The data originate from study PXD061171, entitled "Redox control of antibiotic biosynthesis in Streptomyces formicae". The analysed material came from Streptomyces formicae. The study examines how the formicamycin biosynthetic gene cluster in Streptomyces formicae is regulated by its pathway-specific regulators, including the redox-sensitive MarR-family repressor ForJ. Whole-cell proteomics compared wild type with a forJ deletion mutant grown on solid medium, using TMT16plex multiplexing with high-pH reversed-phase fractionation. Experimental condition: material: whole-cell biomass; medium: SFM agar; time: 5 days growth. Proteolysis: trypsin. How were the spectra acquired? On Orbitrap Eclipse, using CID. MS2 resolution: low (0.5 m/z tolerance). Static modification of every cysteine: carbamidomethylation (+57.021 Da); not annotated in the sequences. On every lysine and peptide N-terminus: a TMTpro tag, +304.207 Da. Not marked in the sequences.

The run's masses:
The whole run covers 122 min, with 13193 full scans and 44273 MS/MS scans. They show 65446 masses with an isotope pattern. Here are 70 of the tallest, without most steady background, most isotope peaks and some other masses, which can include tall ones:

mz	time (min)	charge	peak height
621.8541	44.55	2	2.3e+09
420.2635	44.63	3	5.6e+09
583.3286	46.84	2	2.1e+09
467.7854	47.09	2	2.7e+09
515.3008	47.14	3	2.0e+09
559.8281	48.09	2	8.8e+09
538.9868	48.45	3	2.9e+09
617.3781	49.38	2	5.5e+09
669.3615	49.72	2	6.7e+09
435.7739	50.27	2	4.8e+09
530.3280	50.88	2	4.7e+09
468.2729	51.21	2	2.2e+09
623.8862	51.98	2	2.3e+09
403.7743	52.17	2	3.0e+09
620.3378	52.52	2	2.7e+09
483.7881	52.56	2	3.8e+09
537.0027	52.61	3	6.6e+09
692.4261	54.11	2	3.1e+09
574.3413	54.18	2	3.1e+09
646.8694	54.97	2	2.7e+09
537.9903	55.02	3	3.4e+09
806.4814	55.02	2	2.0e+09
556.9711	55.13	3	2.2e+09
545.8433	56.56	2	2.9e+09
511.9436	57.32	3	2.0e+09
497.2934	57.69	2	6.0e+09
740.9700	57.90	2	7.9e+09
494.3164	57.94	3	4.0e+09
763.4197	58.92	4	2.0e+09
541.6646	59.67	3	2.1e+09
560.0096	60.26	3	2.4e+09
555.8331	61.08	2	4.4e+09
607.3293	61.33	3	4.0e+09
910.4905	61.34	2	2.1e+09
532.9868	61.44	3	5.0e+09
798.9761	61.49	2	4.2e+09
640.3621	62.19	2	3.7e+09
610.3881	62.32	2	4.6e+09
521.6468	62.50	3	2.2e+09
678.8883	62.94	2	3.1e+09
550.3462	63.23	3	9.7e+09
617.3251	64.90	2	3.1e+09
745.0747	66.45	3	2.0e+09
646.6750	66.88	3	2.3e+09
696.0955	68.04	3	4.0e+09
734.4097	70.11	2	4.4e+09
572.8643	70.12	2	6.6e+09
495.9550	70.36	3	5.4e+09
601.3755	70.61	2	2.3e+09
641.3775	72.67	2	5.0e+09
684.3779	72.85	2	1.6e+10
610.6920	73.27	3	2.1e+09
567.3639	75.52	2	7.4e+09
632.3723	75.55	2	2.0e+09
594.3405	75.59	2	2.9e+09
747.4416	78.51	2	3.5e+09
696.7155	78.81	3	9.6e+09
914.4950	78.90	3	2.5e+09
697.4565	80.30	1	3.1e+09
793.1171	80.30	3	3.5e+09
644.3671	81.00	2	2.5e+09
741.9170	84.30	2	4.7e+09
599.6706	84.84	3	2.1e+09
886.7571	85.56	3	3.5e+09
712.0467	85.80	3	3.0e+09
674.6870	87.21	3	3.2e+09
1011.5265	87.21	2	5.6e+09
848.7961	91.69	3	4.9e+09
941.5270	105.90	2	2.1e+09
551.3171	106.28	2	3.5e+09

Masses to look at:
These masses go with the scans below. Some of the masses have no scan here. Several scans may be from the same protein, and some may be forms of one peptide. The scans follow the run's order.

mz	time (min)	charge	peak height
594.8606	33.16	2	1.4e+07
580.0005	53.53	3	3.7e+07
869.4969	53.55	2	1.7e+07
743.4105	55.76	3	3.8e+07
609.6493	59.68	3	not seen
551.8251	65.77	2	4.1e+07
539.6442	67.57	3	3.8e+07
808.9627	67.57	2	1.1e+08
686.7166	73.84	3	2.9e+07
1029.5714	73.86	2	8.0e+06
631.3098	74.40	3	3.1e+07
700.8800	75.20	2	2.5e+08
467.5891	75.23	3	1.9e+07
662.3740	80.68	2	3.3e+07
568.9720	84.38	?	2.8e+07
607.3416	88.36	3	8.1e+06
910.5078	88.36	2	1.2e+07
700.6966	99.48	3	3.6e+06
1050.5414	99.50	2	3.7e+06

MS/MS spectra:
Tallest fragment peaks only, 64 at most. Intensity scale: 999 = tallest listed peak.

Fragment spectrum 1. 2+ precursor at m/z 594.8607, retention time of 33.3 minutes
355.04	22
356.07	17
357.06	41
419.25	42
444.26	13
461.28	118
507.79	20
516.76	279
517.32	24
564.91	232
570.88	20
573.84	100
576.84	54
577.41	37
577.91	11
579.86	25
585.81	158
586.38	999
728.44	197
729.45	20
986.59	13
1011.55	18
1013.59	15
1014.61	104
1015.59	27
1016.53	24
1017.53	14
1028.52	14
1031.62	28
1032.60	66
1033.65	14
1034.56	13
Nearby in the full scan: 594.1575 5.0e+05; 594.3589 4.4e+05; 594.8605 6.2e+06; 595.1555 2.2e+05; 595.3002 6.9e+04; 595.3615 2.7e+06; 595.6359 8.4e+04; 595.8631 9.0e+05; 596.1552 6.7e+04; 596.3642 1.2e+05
First choice: RPGQALSR (90%)
Identified fragments:
355.04	22 (?)
356.07	17 (?)
357.06	41 (?)
419.25	42 (?)
444.26	13 (?)
461.28	118 (b1)
507.79	20 (b7^2)
516.76	279 (?)
517.32	24 (?)
564.91	232 (?)
570.88	20 (?)
573.84	100 (?)
576.84	54 (?)
577.41	37 (?)
577.91	11 (?)
579.86	25 (?)
585.81	158 (prec-18^2)
586.38	999 (?)
728.44	197 (y7)
729.45	20 (y7 M+1)
986.59	13 (?)
1011.55	18 (?)
1013.59	15 (?)
1014.61	104 (b7)
1015.59	27 (b7 M+1)
1016.53	24 (?)
1017.53	14 (?)
1028.52	14 (?)
1031.62	28 (?)
1032.60	66 (?)
1033.65	14 (?)
1034.56	13 (?)

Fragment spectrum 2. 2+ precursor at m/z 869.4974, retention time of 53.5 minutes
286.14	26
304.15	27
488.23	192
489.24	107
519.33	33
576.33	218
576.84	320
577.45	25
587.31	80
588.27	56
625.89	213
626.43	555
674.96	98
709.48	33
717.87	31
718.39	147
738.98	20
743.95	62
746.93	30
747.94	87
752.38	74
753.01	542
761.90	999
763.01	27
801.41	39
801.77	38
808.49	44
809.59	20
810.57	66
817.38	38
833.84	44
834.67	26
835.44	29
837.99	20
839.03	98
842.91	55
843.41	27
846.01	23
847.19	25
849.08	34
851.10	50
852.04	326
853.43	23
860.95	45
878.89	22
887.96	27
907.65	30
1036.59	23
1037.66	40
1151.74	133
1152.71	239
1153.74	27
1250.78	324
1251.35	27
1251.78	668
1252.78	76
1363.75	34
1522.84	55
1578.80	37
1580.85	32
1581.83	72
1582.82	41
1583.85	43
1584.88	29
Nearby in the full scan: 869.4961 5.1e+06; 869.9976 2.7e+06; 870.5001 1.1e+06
First choice: AKVEDVPSSPT (99%)
Identified fragments:
286.14	26 (y3-18)
304.15	27 (y3)
488.23	192 (y5)
489.24	107 (?)
519.33	33 (?)
576.33	218 (?)
576.84	320 (b5^2)
577.45	25 (?)
587.31	80 (y6)
588.27	56 (?)
625.89	213 (b6^2)
626.43	555 (?)
674.96	98 (?)
709.48	33 (?)
717.87	31 (?)
718.39	147 (b8^2)
738.98	20 (?)
743.95	62 (?)
746.93	30 (?)
747.94	87 (?)
752.38	74 (?)
753.01	542 (?)
761.90	999 (b9^2)
763.01	27 (?)
801.41	39 (?)
801.77	38 (?)
808.49	44 (b2)
809.59	20 (b2 M+1)
810.57	66 (?)
817.38	38 (?)
833.84	44 (?)
834.67	26 (?)
835.44	29 (?)
837.99	20 (?)
839.03	98 (?)
842.91	55 (?)
843.41	27 (?)
846.01	23 (?)
847.19	25 (?)
849.08	34 (?)
851.10	50 (?)
852.04	326 (?)
853.43	23 (?)
860.95	45 (?)
878.89	22 (?)
887.96	27 (?)
907.65	30 (b3)
1036.59	23 (b4)
1037.66	40 (?)
1151.74	133 (b5)
1152.71	239 (?)
1153.74	27 (?)
1250.78	324 (b6)
1251.35	27 (?)
1251.78	668 (?)
1252.78	76 (?)
1363.75	34 (?)
1522.84	55 (?)
1578.80	37 (?)
1580.85	32 (?)
1581.83	72 (?)
1582.82	41 (?)
1583.85	43 (?)
1584.88	29 (?)

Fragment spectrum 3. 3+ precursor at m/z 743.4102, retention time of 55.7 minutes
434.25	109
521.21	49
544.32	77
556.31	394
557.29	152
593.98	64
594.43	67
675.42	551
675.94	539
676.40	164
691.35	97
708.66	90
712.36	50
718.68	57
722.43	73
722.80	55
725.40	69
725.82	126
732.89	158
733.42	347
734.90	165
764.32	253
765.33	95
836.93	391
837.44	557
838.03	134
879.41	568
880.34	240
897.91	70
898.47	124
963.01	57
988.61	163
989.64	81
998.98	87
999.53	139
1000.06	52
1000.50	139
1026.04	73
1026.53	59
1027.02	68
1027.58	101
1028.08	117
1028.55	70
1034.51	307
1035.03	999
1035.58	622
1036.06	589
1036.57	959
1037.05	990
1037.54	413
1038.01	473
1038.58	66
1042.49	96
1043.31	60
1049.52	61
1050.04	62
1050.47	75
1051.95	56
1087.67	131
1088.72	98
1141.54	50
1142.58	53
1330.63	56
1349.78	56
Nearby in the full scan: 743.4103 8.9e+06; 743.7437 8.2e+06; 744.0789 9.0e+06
First choice: ESGADDYVVKPVQGR (99%)
Identified fragments:
434.25	109 (b1)
521.21	49 (b2)
544.32	77 (y7^2)
556.31	394 (y5)
557.29	152 (y5 M+1)
593.98	64 (y8^2)
594.43	67 (?)
675.42	551 (y9^2)
675.94	539 (?)
676.40	164 (?)
691.35	97 (?)
708.66	90 (?)
712.36	50 (?)
718.68	57 (?)
722.43	73 (?)
722.80	55 (?)
725.40	69 (?)
725.82	126 (?)
732.89	158 (?)
733.42	347 (y10^2)
734.90	165 (?)
764.32	253 (b5)
765.33	95 (b5 M+1)
836.93	391 (?)
837.44	557 (b10^2)
838.03	134 (?)
879.41	568 (b6)
880.34	240 (b6 M+1)
897.91	70 (?)
898.47	124 (y14^2)
963.01	57 (?)
988.61	163 (y6)
989.64	81 (y6 M+1)
998.98	87 (?)
999.53	139 (b13^2)
1000.06	52 (?)
1000.50	139 (?)
1026.04	73 (?)
1026.53	59 (?)
1027.02	68 (?)
1027.58	101 (b14^2)
1028.08	117 (?)
1028.55	70 (?)
1034.51	307 (?)
1035.03	999 (?)
1035.58	622 (?)
1036.06	589 (?)
1036.57	959 (?)
1037.05	990 (?)
1037.54	413 (?)
1038.01	473 (?)
1038.58	66 (?)
1042.49	96 (b7)
1043.31	60 (b7 M+1)
1049.52	61 (?)
1050.04	62 (?)
1050.47	75 (?)
1051.95	56 (?)
1087.67	131 (y7)
1088.72	98 (y7 M+1)
1141.54	50 (b8)
1142.58	53 (?)
1330.63	56 (?)
1349.78	56 (y9)

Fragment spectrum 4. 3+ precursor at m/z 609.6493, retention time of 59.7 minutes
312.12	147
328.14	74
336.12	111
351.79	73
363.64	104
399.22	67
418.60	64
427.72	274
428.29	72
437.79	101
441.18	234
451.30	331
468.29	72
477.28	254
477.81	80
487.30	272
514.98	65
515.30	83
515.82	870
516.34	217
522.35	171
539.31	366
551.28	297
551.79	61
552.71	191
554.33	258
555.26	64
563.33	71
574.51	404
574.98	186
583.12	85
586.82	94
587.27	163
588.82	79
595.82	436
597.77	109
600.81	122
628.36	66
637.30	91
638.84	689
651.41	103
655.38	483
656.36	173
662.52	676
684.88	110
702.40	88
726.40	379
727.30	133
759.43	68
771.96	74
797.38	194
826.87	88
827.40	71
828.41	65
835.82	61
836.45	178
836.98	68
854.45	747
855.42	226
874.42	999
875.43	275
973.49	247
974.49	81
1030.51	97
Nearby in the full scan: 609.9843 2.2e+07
First choice: AYYGDVGAATLEHR (99%)
Identified fragments:
312.12	147 (y2)
328.14	74 (y5^2)
336.12	111 (?)
351.79	73 (?)
363.64	104 (y6^2)
399.22	67 (y7^2)
418.60	64 (?)
427.72	274 (y8^2)
428.29	72 (?)
437.79	101 (?)
441.18	234 (y3)
451.30	331 (?)
468.29	72 (y9-18^2)
477.28	254 (y9^2)
477.81	80 (?)
487.30	272 (?)
514.98	65 (?)
515.30	83 (?)
515.82	870 (b7^2)
516.34	217 (?)
522.35	171 (?)
539.31	366 (b2)
551.28	297 (b8^2)
551.79	61 (?)
552.71	191 (?)
554.33	258 (y4)
555.26	64 (y4 M+1)
563.33	71 (y11^2)
574.51	404 (?)
574.98	186 (?)
583.12	85 (?)
586.82	94 (?)
587.27	163 (b9^2)
588.82	79 (?)
595.82	436 (?)
597.77	109 (?)
600.81	122 (?)
628.36	66 (b10-18^2)
637.30	91 (b10^2 or y5-18)
638.84	689 (?)
651.41	103 (?)
655.38	483 (y5)
656.36	173 (y5 M+1)
662.52	676 (?)
684.88	110 (b11-18^2)
702.40	88 (b3)
726.40	379 (y6)
727.30	133 (y6 M+1)
759.43	68 (b4)
771.96	74 (?)
797.38	194 (y7)
826.87	88 (b13^2)
827.40	71 (?)
828.41	65 (?)
835.82	61 (?)
836.45	178 (y8-18)
836.98	68 (?)
854.45	747 (y8)
855.42	226 (y8 M+1)
874.42	999 (b5)
875.43	275 (b5 M+1)
973.49	247 (b6)
974.49	81 (b6 M+1)
1030.51	97 (b7)

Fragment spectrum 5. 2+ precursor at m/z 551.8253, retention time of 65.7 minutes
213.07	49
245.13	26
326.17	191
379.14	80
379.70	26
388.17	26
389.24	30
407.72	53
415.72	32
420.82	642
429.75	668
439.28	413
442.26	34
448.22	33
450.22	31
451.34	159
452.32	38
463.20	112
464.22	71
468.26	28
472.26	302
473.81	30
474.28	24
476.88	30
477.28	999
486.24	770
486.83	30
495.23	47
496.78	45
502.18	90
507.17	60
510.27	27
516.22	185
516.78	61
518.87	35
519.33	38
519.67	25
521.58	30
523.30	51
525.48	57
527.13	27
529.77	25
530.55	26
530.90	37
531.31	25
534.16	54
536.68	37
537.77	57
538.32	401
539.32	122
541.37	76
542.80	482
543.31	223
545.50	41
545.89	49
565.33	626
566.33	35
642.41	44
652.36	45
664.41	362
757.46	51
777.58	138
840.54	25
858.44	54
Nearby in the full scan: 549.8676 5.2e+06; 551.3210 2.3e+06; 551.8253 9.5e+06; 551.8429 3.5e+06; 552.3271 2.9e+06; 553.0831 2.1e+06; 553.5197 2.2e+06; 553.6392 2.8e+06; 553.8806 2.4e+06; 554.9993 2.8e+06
First choice: HVTDTLL (90%)
Identified fragments:
213.07	49 (?)
245.13	26 (y2)
326.17	191 (?)
379.14	80 (b4^2)
379.70	26 (?)
388.17	26 (?)
389.24	30 (?)
407.72	53 (?)
415.72	32 (?)
420.82	642 (?)
429.75	668 (b5^2)
439.28	413 (?)
442.26	34 (b1)
448.22	33 (?)
450.22	31 (?)
451.34	159 (?)
452.32	38 (?)
463.20	112 (?)
464.22	71 (?)
468.26	28 (?)
472.26	302 (?)
473.81	30 (?)
474.28	24 (?)
476.88	30 (?)
477.28	999 (?)
486.24	770 (b6^2)
486.83	30 (?)
495.23	47 (?)
496.78	45 (?)
502.18	90 (?)
507.17	60 (?)
510.27	27 (?)
516.22	185 (?)
516.78	61 (?)
518.87	35 (?)
519.33	38 (?)
519.67	25 (?)
521.58	30 (?)
523.30	51 (b2-18)
525.48	57 (?)
527.13	27 (?)
529.77	25 (?)
530.55	26 (?)
530.90	37 (?)
531.31	25 (?)
534.16	54 (?)
536.68	37 (?)
537.77	57 (?)
538.32	401 (?)
539.32	122 (?)
541.37	76 (b2)
542.80	482 (prec-18^2)
543.31	223 (?)
545.50	41 (?)
545.89	49 (?)
565.33	626 (?)
566.33	35 (?)
642.41	44 (b3)
652.36	45 (?)
664.41	362 (?)
757.46	51 (b4)
777.58	138 (?)
840.54	25 (b5-18)
858.44	54 (b5)

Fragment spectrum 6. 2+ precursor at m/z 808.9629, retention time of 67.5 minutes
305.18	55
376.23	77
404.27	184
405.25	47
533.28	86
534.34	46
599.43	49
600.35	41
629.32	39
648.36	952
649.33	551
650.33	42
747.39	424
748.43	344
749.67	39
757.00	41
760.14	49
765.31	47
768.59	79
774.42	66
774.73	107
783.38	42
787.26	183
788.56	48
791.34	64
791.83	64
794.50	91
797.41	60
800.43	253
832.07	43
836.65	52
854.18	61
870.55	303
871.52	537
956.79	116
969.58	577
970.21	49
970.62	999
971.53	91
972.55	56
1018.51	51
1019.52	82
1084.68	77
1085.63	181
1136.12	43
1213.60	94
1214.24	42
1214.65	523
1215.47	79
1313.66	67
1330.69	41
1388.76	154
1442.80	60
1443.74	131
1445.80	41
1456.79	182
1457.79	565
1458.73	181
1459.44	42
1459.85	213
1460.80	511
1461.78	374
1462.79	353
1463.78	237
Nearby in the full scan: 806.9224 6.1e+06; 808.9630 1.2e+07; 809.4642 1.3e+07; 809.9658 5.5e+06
First choice: VEDVPSSPTLIR (99%)
Identified fragments:
305.18	55 (?)
376.23	77 (a1)
404.27	184 (b1)
405.25	47 (b1 M+1)
533.28	86 (b2)
534.34	46 (?)
599.43	49 (y5)
600.35	41 (?)
629.32	39 (?)
648.36	952 (b3)
649.33	551 (?)
650.33	42 (?)
747.39	424 (b4)
748.43	344 (?)
749.67	39 (?)
757.00	41 (?)
760.14	49 (?)
765.31	47 (?)
768.59	79 (?)
774.42	66 (?)
774.73	107 (?)
783.38	42 (?)
787.26	183 (?)
788.56	48 (?)
791.34	64 (?)
791.83	64 (?)
794.50	91 (?)
797.41	60 (?)
800.43	253 (?)
832.07	43 (?)
836.65	52 (?)
854.18	61 (?)
870.55	303 (y8)
871.52	537 (?)
956.79	116 (?)
969.58	577 (y9)
970.21	49 (?)
970.62	999 (?)
971.53	91 (?)
972.55	56 (?)
1018.51	51 (b7)
1019.52	82 (?)
1084.68	77 (y10)
1085.63	181 (?)
1136.12	43 (?)
1213.60	94 (y11)
1214.24	42 (?)
1214.65	523 (?)
1215.47	79 (?)
1313.66	67 (?)
1330.69	41 (?)
1388.76	154 (?)
1442.80	60 (b11)
1443.74	131 (?)
1445.80	41 (?)
1456.79	182 (?)
1457.79	565 (?)
1458.73	181 (?)
1459.44	42 (?)
1459.85	213 (?)
1460.80	511 (?)
1461.78	374 (?)
1462.79	353 (?)
1463.78	237 (?)

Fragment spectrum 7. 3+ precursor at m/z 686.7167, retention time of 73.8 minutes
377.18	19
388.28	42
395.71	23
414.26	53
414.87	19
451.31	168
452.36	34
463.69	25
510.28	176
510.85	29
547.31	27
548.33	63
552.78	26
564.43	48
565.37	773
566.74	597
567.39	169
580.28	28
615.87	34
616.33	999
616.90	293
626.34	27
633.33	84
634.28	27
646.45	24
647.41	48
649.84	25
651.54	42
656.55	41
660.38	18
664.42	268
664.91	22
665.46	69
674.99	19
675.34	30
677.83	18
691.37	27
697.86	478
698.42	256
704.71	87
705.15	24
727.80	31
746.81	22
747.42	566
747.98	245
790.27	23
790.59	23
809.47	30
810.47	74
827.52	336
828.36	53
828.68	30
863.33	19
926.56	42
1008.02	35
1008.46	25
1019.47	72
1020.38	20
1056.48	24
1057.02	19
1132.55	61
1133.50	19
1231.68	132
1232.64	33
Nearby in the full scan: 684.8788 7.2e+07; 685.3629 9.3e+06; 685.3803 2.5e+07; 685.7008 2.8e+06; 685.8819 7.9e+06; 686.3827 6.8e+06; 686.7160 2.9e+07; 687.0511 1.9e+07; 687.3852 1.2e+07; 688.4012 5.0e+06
First choice: DEAAVNDLVYVNK (99%)
Identified fragments:
377.18	19 (?)
388.28	42 (?)
395.71	23 (?)
414.26	53 (y4^2)
414.87	19 (?)
451.31	168 (y1)
452.36	34 (y1 M+1)
463.69	25 (?)
510.28	176 (b7^2)
510.85	29 (?)
547.31	27 (y2-18)
548.33	63 (y2-17)
552.78	26 (?)
564.43	48 (?)
565.37	773 (y2)
566.74	597 (b8^2)
567.39	169 (?)
580.28	28 (?)
615.87	34 (?)
616.33	999 (b9^2)
616.90	293 (?)
626.34	27 (?)
633.33	84 (?)
634.28	27 (?)
646.45	24 (y3-18)
647.41	48 (y3-17)
649.84	25 (?)
651.54	42 (?)
656.55	41 (?)
660.38	18 (?)
664.42	268 (y3)
664.91	22 (?)
665.46	69 (?)
674.99	19 (?)
675.34	30 (?)
677.83	18 (?)
691.37	27 (b4)
697.86	478 (b10^2)
698.42	256 (?)
704.71	87 (?)
705.15	24 (?)
727.80	31 (?)
746.81	22 (?)
747.42	566 (b11^2)
747.98	245 (?)
790.27	23 (?)
790.59	23 (?)
809.47	30 (y4-18)
810.47	74 (y4-17)
827.52	336 (y4)
828.36	53 (y4 M+1)
828.68	30 (?)
863.33	19 (?)
926.56	42 (y5)
1008.02	35 (?)
1008.46	25 (?)
1019.47	72 (b7)
1020.38	20 (b7 M+1)
1056.48	24 (?)
1057.02	19 (?)
1132.55	61 (b8)
1133.50	19 (b8 M+1)
1231.68	132 (b9)
1232.64	33 (b9 M+1)

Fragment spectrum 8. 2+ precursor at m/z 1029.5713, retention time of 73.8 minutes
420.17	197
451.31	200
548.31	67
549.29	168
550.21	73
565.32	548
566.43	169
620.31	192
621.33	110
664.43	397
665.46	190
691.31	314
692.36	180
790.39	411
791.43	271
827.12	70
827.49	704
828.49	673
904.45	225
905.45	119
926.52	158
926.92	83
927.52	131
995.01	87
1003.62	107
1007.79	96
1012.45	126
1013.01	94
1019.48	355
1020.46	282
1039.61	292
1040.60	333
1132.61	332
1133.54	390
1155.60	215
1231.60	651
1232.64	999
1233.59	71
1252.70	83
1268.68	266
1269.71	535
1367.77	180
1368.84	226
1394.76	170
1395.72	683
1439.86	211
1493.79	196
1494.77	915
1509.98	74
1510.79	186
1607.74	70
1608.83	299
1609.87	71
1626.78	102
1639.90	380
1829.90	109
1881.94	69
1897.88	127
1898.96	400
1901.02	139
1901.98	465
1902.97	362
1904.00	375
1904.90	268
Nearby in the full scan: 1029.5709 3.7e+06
Same neutral mass as scan 7, at another charge and at about the same time. The peaks in common include that scan's b7, b8, b9, y1, y2, y3, y4 and y5.
First choice: DEAAVNDLVYVNK (99%)
Identified fragments:
420.17	197 (b1)
451.31	200 (y1)
548.31	67 (y2-17)
549.29	168 (b2)
550.21	73 (b2 M+1)
565.32	548 (y2)
566.43	169 (y2 M+1)
620.31	192 (b3)
621.33	110 (?)
664.43	397 (y3)
665.46	190 (y3 M+1)
691.31	314 (b4)
692.36	180 (b4 M+1)
790.39	411 (b5)
791.43	271 (b5 M+1)
827.12	70 (?)
827.49	704 (y4)
828.49	673 (?)
904.45	225 (b6)
905.45	119 (b6 M+1)
926.52	158 (y5)
926.92	83 (?)
927.52	131 (?)
995.01	87 (?)
1003.62	107 (?)
1007.79	96 (?)
1012.45	126 (?)
1013.01	94 (?)
1019.48	355 (b7)
1020.46	282 (?)
1039.61	292 (y6)
1040.60	333 (?)
1132.61	332 (b8)
1133.54	390 (?)
1155.60	215 (?)
1231.60	651 (b9)
1232.64	999 (?)
1233.59	71 (?)
1252.70	83 (?)
1268.68	266 (y8)
1269.71	535 (?)
1367.77	180 (y9)
1368.84	226 (?)
1394.76	170 (b10)
1395.72	683 (?)
1439.86	211 (?)
1493.79	196 (b11)
1494.77	915 (?)
1509.98	74 (y11)
1510.79	186 (?)
1607.74	70 (b12)
1608.83	299 (?)
1609.87	71 (?)
1626.78	102 (?)
1639.90	380 (?)
1829.90	109 (?)
1881.94	69 (?)
1897.88	127 (?)
1898.96	400 (?)
1901.02	139 (?)
1901.98	465 (?)
1902.97	362 (?)
1904.00	375 (?)
1904.90	268 (?)

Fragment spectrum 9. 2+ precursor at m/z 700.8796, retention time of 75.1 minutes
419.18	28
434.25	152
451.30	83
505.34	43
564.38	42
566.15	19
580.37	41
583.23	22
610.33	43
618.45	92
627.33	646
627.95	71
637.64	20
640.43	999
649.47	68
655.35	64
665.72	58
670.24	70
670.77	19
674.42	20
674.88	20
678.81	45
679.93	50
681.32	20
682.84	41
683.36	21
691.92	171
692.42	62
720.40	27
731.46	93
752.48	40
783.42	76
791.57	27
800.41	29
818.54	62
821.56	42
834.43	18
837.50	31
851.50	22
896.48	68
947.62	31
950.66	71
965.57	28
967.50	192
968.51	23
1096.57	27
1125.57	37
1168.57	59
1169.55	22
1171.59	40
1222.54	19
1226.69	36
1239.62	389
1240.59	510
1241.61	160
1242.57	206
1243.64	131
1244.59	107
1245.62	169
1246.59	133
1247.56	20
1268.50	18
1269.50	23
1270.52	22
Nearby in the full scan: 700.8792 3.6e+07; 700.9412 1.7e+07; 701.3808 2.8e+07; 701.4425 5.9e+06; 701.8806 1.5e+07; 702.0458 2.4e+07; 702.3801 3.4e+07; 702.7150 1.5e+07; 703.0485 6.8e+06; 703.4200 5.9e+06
First choice: EALLSFCTR (99%)
Identified fragments:
419.18	28 (y3-17)
434.25	152 (b1)
451.30	83 (?)
505.34	43 (b2)
564.38	42 (?)
566.15	19 (?)
580.37	41 (?)
583.23	22 (y4)
610.33	43 (?)
618.45	92 (b3)
627.33	646 (?)
627.95	71 (?)
637.64	20 (?)
640.43	999 (?)
649.47	68 (?)
655.35	64 (?)
665.72	58 (?)
670.24	70 (y5)
670.77	19 (?)
674.42	20 (?)
674.88	20 (?)
678.81	45 (?)
679.93	50 (?)
681.32	20 (?)
682.84	41 (?)
683.36	21 (?)
691.92	171 (prec-18^2)
692.42	62 (?)
720.40	27 (?)
731.46	93 (b4)
752.48	40 (?)
783.42	76 (y6)
791.57	27 (?)
800.41	29 (b5-18)
818.54	62 (b5)
821.56	42 (?)
834.43	18 (?)
837.50	31 (?)
851.50	22 (?)
896.48	68 (y7)
947.62	31 (b6-18)
950.66	71 (?)
965.57	28 (b6)
967.50	192 (y8)
968.51	23 (y8 M+1)
1096.57	27 (?)
1125.57	37 (b7)
1168.57	59 (?)
1169.55	22 (?)
1171.59	40 (?)
1222.54	19 (?)
1226.69	36 (b8)
1239.62	389 (?)
1240.59	510 (?)
1241.61	160 (?)
1242.57	206 (?)
1243.64	131 (?)
1244.59	107 (?)
1245.62	169 (?)
1246.59	133 (?)
1247.56	20 (?)
1268.50	18 (?)
1269.50	23 (?)
1270.52	22 (?)

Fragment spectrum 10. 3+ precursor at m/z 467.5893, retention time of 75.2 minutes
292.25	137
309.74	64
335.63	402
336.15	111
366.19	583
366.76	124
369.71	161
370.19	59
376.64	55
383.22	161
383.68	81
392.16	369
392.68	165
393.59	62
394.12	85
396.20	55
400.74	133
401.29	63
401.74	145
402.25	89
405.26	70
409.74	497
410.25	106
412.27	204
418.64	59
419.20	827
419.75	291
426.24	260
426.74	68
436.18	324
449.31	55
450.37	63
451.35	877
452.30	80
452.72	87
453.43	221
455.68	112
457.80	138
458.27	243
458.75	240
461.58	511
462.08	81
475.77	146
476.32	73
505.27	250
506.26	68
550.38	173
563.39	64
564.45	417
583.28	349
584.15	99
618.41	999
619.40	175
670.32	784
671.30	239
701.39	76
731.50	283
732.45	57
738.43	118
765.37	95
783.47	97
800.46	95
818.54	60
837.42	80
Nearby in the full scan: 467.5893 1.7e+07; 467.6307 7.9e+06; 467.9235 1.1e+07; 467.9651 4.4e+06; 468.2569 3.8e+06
Same neutral mass as scan 9, at another charge and at about the same time. The peaks in common include that scan's b2, b3, b4, b5, y4, y5 and y6.
First choice: EALLSFCTR (99%)
Identified fragments:
292.25	137 (y4^2)
309.74	64 (?)
335.63	402 (y5^2)
336.15	111 (?)
366.19	583 (b4^2)
366.76	124 (?)
369.71	161 (?)
370.19	59 (?)
376.64	55 (?)
383.22	161 (?)
383.68	81 (?)
392.16	369 (y6^2)
392.68	165 (?)
393.59	62 (?)
394.12	85 (?)
396.20	55 (?)
400.74	133 (b5-18^2)
401.29	63 (?)
401.74	145 (?)
402.25	89 (?)
405.26	70 (?)
409.74	497 (b5^2)
410.25	106 (?)
412.27	204 (?)
418.64	59 (?)
419.20	827 (y3-17)
419.75	291 (?)
426.24	260 (?)
426.74	68 (?)
436.18	324 (y3)
449.31	55 (?)
450.37	63 (?)
451.35	877 (?)
452.30	80 (?)
452.72	87 (?)
453.43	221 (?)
455.68	112 (?)
457.80	138 (?)
458.27	243 (?)
458.75	240 (?)
461.58	511 (prec-18^3)
462.08	81 (?)
475.77	146 (?)
476.32	73 (?)
505.27	250 (b2)
506.26	68 (b2 M+1)
550.38	173 (?)
563.39	64 (b7^2)
564.45	417 (?)
583.28	349 (y4)
584.15	99 (y4 M+1)
618.41	999 (b3)
619.40	175 (b3 M+1)
670.32	784 (y5)
671.30	239 (y5 M+1)
701.39	76 (?)
731.50	283 (b4)
732.45	57 (b4 M+1)
738.43	118 (?)
765.37	95 (?)
783.47	97 (y6)
800.46	95 (b5-18)
818.54	60 (b5)
837.42	80 (?)

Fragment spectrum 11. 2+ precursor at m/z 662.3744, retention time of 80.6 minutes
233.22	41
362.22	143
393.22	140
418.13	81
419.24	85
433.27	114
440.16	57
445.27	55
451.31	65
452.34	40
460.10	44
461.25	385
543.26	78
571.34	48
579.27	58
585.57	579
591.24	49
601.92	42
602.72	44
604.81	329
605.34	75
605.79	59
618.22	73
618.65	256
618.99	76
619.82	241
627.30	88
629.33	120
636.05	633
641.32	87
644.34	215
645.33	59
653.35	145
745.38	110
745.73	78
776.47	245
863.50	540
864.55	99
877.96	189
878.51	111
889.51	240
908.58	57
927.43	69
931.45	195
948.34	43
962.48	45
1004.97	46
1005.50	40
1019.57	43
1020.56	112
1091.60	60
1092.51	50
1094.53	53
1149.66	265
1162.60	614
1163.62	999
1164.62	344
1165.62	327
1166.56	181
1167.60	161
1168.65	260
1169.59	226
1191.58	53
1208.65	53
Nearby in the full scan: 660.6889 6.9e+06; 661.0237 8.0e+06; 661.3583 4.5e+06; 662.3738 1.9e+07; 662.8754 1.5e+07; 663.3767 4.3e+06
First choice: GVPAFLMER (99%)
Identified fragments:
233.22	41 (?)
362.22	143 (b1)
393.22	140 (?)
418.13	81 (y3-17)
419.24	85 (?)
433.27	114 (a2)
440.16	57 (?)
445.27	55 (?)
451.31	65 (?)
452.34	40 (?)
460.10	44 (?)
461.25	385 (b2)
543.26	78 (?)
571.34	48 (?)
579.27	58 (?)
585.57	579 (?)
591.24	49 (?)
601.92	42 (?)
602.72	44 (?)
604.81	329 (?)
605.34	75 (?)
605.79	59 (?)
618.22	73 (?)
618.65	256 (?)
618.99	76 (?)
619.82	241 (?)
627.30	88 (?)
629.33	120 (b4)
636.05	633 (?)
641.32	87 (?)
644.34	215 (?)
645.33	59 (?)
653.35	145 (prec-18^2)
745.38	110 (?)
745.73	78 (?)
776.47	245 (b5)
863.50	540 (y7)
864.55	99 (y7 M+1)
877.96	189 (?)
878.51	111 (?)
889.51	240 (b6)
908.58	57 (?)
927.43	69 (?)
931.45	195 (?)
948.34	43 (?)
962.48	45 (y8)
1004.97	46 (?)
1005.50	40 (?)
1019.57	43 (?)
1020.56	112 (b7)
1091.60	60 (?)
1092.51	50 (?)
1094.53	53 (?)
1149.66	265 (b8)
1162.60	614 (?)
1163.62	999 (?)
1164.62	344 (?)
1165.62	327 (?)
1166.56	181 (?)
1167.60	161 (?)
1168.65	260 (?)
1169.59	226 (?)
1191.58	53 (?)
1208.65	53 (?)

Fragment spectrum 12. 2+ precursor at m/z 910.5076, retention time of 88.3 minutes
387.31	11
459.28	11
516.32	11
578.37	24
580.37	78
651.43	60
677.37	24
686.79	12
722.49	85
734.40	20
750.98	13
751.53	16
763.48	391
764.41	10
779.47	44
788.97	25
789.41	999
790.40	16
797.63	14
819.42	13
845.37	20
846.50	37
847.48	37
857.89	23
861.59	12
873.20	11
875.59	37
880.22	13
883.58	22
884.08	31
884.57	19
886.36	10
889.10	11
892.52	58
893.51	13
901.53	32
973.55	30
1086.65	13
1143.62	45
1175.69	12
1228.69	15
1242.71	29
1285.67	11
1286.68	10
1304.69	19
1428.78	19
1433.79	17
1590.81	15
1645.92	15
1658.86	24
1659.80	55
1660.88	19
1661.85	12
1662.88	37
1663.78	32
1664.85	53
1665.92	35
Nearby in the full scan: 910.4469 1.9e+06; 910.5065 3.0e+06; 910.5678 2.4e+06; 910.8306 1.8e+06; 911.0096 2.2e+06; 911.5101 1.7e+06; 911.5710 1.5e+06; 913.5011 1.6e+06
First choice: SGEVGLGTAVEEVLR (90%)
Identified fragments:
387.31	11 (y3)
459.28	11 (?)
516.32	11 (y4)
578.37	24 (b3)
580.37	78 (?)
651.43	60 (?)
677.37	24 (b4)
686.79	12 (?)
722.49	85 (?)
734.40	20 (?)
750.98	13 (?)
751.53	16 (?)
763.48	391 (?)
764.41	10 (?)
779.47	44 (?)
788.97	25 (?)
789.41	999 (?)
790.40	16 (?)
797.63	14 (?)
819.42	13 (?)
845.37	20 (?)
846.50	37 (?)
847.48	37 (b6)
857.89	23 (?)
861.59	12 (?)
873.20	11 (?)
875.59	37 (?)
880.22	13 (?)
883.58	22 (?)
884.08	31 (?)
884.57	19 (?)
886.36	10 (?)
889.10	11 (?)
892.52	58 (?)
893.51	13 (?)
901.53	32 (prec-18^2)
973.55	30 (y9)
1086.65	13 (?)
1143.62	45 (y11)
1175.69	12 (b10)
1228.69	15 (?)
1242.71	29 (y12)
1285.67	11 (?)
1286.68	10 (?)
1304.69	19 (b11)
1428.78	19 (?)
1433.79	17 (b12)
1590.81	15 (?)
1645.92	15 (b14)
1658.86	24 (?)
1659.80	55 (?)
1660.88	19 (?)
1661.85	12 (?)
1662.88	37 (?)
1663.78	32 (?)
1664.85	53 (?)
1665.92	35 (?)

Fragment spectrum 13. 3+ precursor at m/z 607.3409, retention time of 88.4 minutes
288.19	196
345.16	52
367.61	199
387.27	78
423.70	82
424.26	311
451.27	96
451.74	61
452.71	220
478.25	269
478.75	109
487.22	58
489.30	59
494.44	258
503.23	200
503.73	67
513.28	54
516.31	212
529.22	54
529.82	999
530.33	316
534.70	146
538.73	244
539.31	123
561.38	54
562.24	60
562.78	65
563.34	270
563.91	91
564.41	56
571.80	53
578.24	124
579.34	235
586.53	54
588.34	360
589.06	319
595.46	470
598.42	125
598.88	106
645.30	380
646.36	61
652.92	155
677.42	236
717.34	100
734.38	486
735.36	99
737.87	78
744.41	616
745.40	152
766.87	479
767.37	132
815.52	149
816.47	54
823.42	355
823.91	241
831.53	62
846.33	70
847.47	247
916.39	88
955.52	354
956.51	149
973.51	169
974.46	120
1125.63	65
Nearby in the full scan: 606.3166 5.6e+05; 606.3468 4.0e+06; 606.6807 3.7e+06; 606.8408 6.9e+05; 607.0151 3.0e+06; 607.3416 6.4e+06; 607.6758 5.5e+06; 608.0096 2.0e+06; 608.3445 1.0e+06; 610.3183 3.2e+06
Same neutral mass as scan 12, in a different charge state and at about the same time. Recurring here: that scan's b3, b6, y3, y4 and y9.
First choice: SGEVGLGTAVEEVLR (99%)
Identified fragments:
288.19	196 (y2)
345.16	52 (?)
367.61	199 (?)
387.27	78 (y3)
423.70	82 (?)
424.26	311 (b6^2)
451.27	96 (?)
451.74	61 (?)
452.71	220 (b7^2)
478.25	269 (y9-18^2)
478.75	109 (?)
487.22	58 (y9^2)
489.30	59 (?)
494.44	258 (b8-18^2)
503.23	200 (b8^2)
503.73	67 (?)
513.28	54 (?)
516.31	212 (y4)
529.22	54 (?)
529.82	999 (b9-18^2)
530.33	316 (?)
534.70	146 (?)
538.73	244 (b9^2)
539.31	123 (?)
561.38	54 (?)
562.24	60 (?)
562.78	65 (?)
563.34	270 (y11-18^2)
563.91	91 (?)
564.41	56 (?)
571.80	53 (?)
578.24	124 (b3)
579.34	235 (b10-18^2)
586.53	54 (?)
588.34	360 (b10^2)
589.06	319 (?)
595.46	470 (?)
598.42	125 (?)
598.88	106 (?)
645.30	380 (y5)
646.36	61 (y5 M+1)
652.92	155 (b11^2)
677.42	236 (b4 or y13-18^2)
717.34	100 (b12^2)
734.38	486 (b5)
735.36	99 (b5 M+1)
737.87	78 (?)
744.41	616 (y6)
745.40	152 (y6 M+1)
766.87	479 (b13^2)
767.37	132 (?)
815.52	149 (y7)
816.47	54 (y7 M+1)
823.42	355 (b14^2)
823.91	241 (?)
831.53	62 (?)
846.33	70 (?)
847.47	247 (b6)
916.39	88 (y8)
955.52	354 (?)
956.51	149 (?)
973.51	169 (y9)
974.46	120 (y9 M+1)
1125.63	65 (y11-18)

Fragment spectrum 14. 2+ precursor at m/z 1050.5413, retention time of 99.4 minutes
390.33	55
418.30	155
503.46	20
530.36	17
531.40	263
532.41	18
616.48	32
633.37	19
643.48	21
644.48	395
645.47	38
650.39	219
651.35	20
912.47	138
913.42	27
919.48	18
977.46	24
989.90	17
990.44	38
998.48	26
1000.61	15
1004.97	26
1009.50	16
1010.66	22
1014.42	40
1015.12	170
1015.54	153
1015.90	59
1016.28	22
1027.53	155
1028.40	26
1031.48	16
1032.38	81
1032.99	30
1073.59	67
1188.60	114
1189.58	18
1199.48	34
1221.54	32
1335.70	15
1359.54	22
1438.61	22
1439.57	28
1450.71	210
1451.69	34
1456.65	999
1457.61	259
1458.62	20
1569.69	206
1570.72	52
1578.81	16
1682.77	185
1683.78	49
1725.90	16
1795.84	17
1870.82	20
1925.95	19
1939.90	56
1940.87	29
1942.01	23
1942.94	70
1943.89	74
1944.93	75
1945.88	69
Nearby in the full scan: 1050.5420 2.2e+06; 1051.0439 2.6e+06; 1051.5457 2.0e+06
First choice: LLLPCGDDFDQFLSR (99%)
Identified fragments:
390.33	55 (a1)
418.30	155 (b1)
503.46	20 (a2)
530.36	17 (?)
531.40	263 (b2)
532.41	18 (b2 M+1)
616.48	32 (a3)
633.37	19 (y5-17)
643.48	21 (?)
644.48	395 (b3)
645.47	38 (b3 M+1)
650.39	219 (y5)
651.35	20 (y5 M+1)
912.47	138 (y7)
913.42	27 (y7 M+1)
919.48	18 (?)
977.46	24 (?)
989.90	17 (?)
990.44	38 (?)
998.48	26 (?)
1000.61	15 (?)
1004.97	26 (?)
1009.50	16 (y8-18)
1010.66	22 (?)
1014.42	40 (?)
1015.12	170 (?)
1015.54	153 (?)
1015.90	59 (?)
1016.28	22 (?)
1027.53	155 (y8)
1028.40	26 (y8 M+1)
1031.48	16 (?)
1032.38	81 (?)
1032.99	30 (?)
1073.59	67 (b7)
1188.60	114 (b8)
1189.58	18 (b8 M+1)
1199.48	34 (y10)
1221.54	32 (?)
1335.70	15 (b9)
1359.54	22 (y11)
1438.61	22 (y12-18)
1439.57	28 (y12-17)
1450.71	210 (b10)
1451.69	34 (b10 M+1)
1456.65	999 (y12)
1457.61	259 (y12 M+1)
1458.62	20 (?)
1569.69	206 (y13)
1570.72	52 (y13 M+1)
1578.81	16 (b11)
1682.77	185 (y14)
1683.78	49 (y14 M+1)
1725.90	16 (b12)
1795.84	17 (?)
1870.82	20 (?)
1925.95	19 (b14)
1939.90	56 (?)
1940.87	29 (?)
1942.01	23 (?)
1942.94	70 (?)
1943.89	74 (?)
1944.93	75 (?)
1945.88	69 (?)

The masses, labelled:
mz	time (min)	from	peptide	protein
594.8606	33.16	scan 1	RPGQALSR	Putative two-component system response regulator (A0A291QEZ7)
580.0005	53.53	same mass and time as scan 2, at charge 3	AKVEDVPSSPT	Putative two-component system response regulator (A0A291QEZ7)
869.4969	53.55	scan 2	AKVEDVPSSPT	Putative two-component system response regulator (A0A291QEZ7)
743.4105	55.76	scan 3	ESGADDYVVKPVQGR	Putative two-component system response regulator (A0A291QEZ7)
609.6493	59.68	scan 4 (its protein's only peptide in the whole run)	AYYGDVGAATLEHR	Cellulosomal protein (A0A291QIP1) (rests on one peptide)
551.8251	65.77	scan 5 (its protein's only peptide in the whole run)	HVTDTLL	Vanadium chloroperoxidase (A0A291Q7Z3) (rests on one peptide)
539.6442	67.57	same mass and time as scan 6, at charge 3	VEDVPSSPTLIR	Putative two-component system response regulator (A0A291QEZ7)
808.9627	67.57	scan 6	VEDVPSSPTLIR	Putative two-component system response regulator (A0A291QEZ7)
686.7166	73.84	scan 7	DEAAVNDLVYVNK	Knr4/Smi1-like domain-containing protein (A0A291Q9U5)
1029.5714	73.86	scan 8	DEAAVNDLVYVNK	Knr4/Smi1-like domain-containing protein (A0A291Q9U5)
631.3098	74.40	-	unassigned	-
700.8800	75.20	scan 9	EALLSFCTR	Lysine N-acyltransferase MbtK (A0A291Q888)
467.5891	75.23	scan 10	EALLSFCTR	Lysine N-acyltransferase MbtK (A0A291Q888)
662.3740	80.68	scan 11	GVPAFLMER	Lysine N-acyltransferase MbtK (A0A291Q888)
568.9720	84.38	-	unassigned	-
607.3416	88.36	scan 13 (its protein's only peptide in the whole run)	SGEVGLGTAVEEVLR	Putative cytochrome P450 hydroxylase (A0A291Q2C3) (rests on one peptide)
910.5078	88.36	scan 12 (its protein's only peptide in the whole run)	SGEVGLGTAVEEVLR	Putative cytochrome P450 hydroxylase (A0A291Q2C3) (rests on one peptide)
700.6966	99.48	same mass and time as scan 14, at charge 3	LLLPCGDDFDQFLSR	Knr4/Smi1-like domain-containing protein (A0A291Q9U5)
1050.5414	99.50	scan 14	LLLPCGDDFDQFLSR	Knr4/Smi1-like domain-containing protein (A0A291Q9U5)

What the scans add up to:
- Scans 1, 2, 3 and 6: 4 peptides of Putative two-component system response regulator (KY5_5036c, A0A291QEZ7). These scans cover residues 95-109, 167-174 and 202-215 of its 228 residues.
- Scans 7, 8 and 14: 2 peptides of Knr4/Smi1-like domain-containing protein (KY5_3320c, A0A291Q9U5). These scans cover residues 215-227 and 283-297 of its 325 residues.
- Scans 9, 10 and 11: 2 peptides of Lysine N-acyltransferase MbtK (KY5_2923, A0A291Q888). These scans cover residues 72-80 and 168-176 of its 190 residues.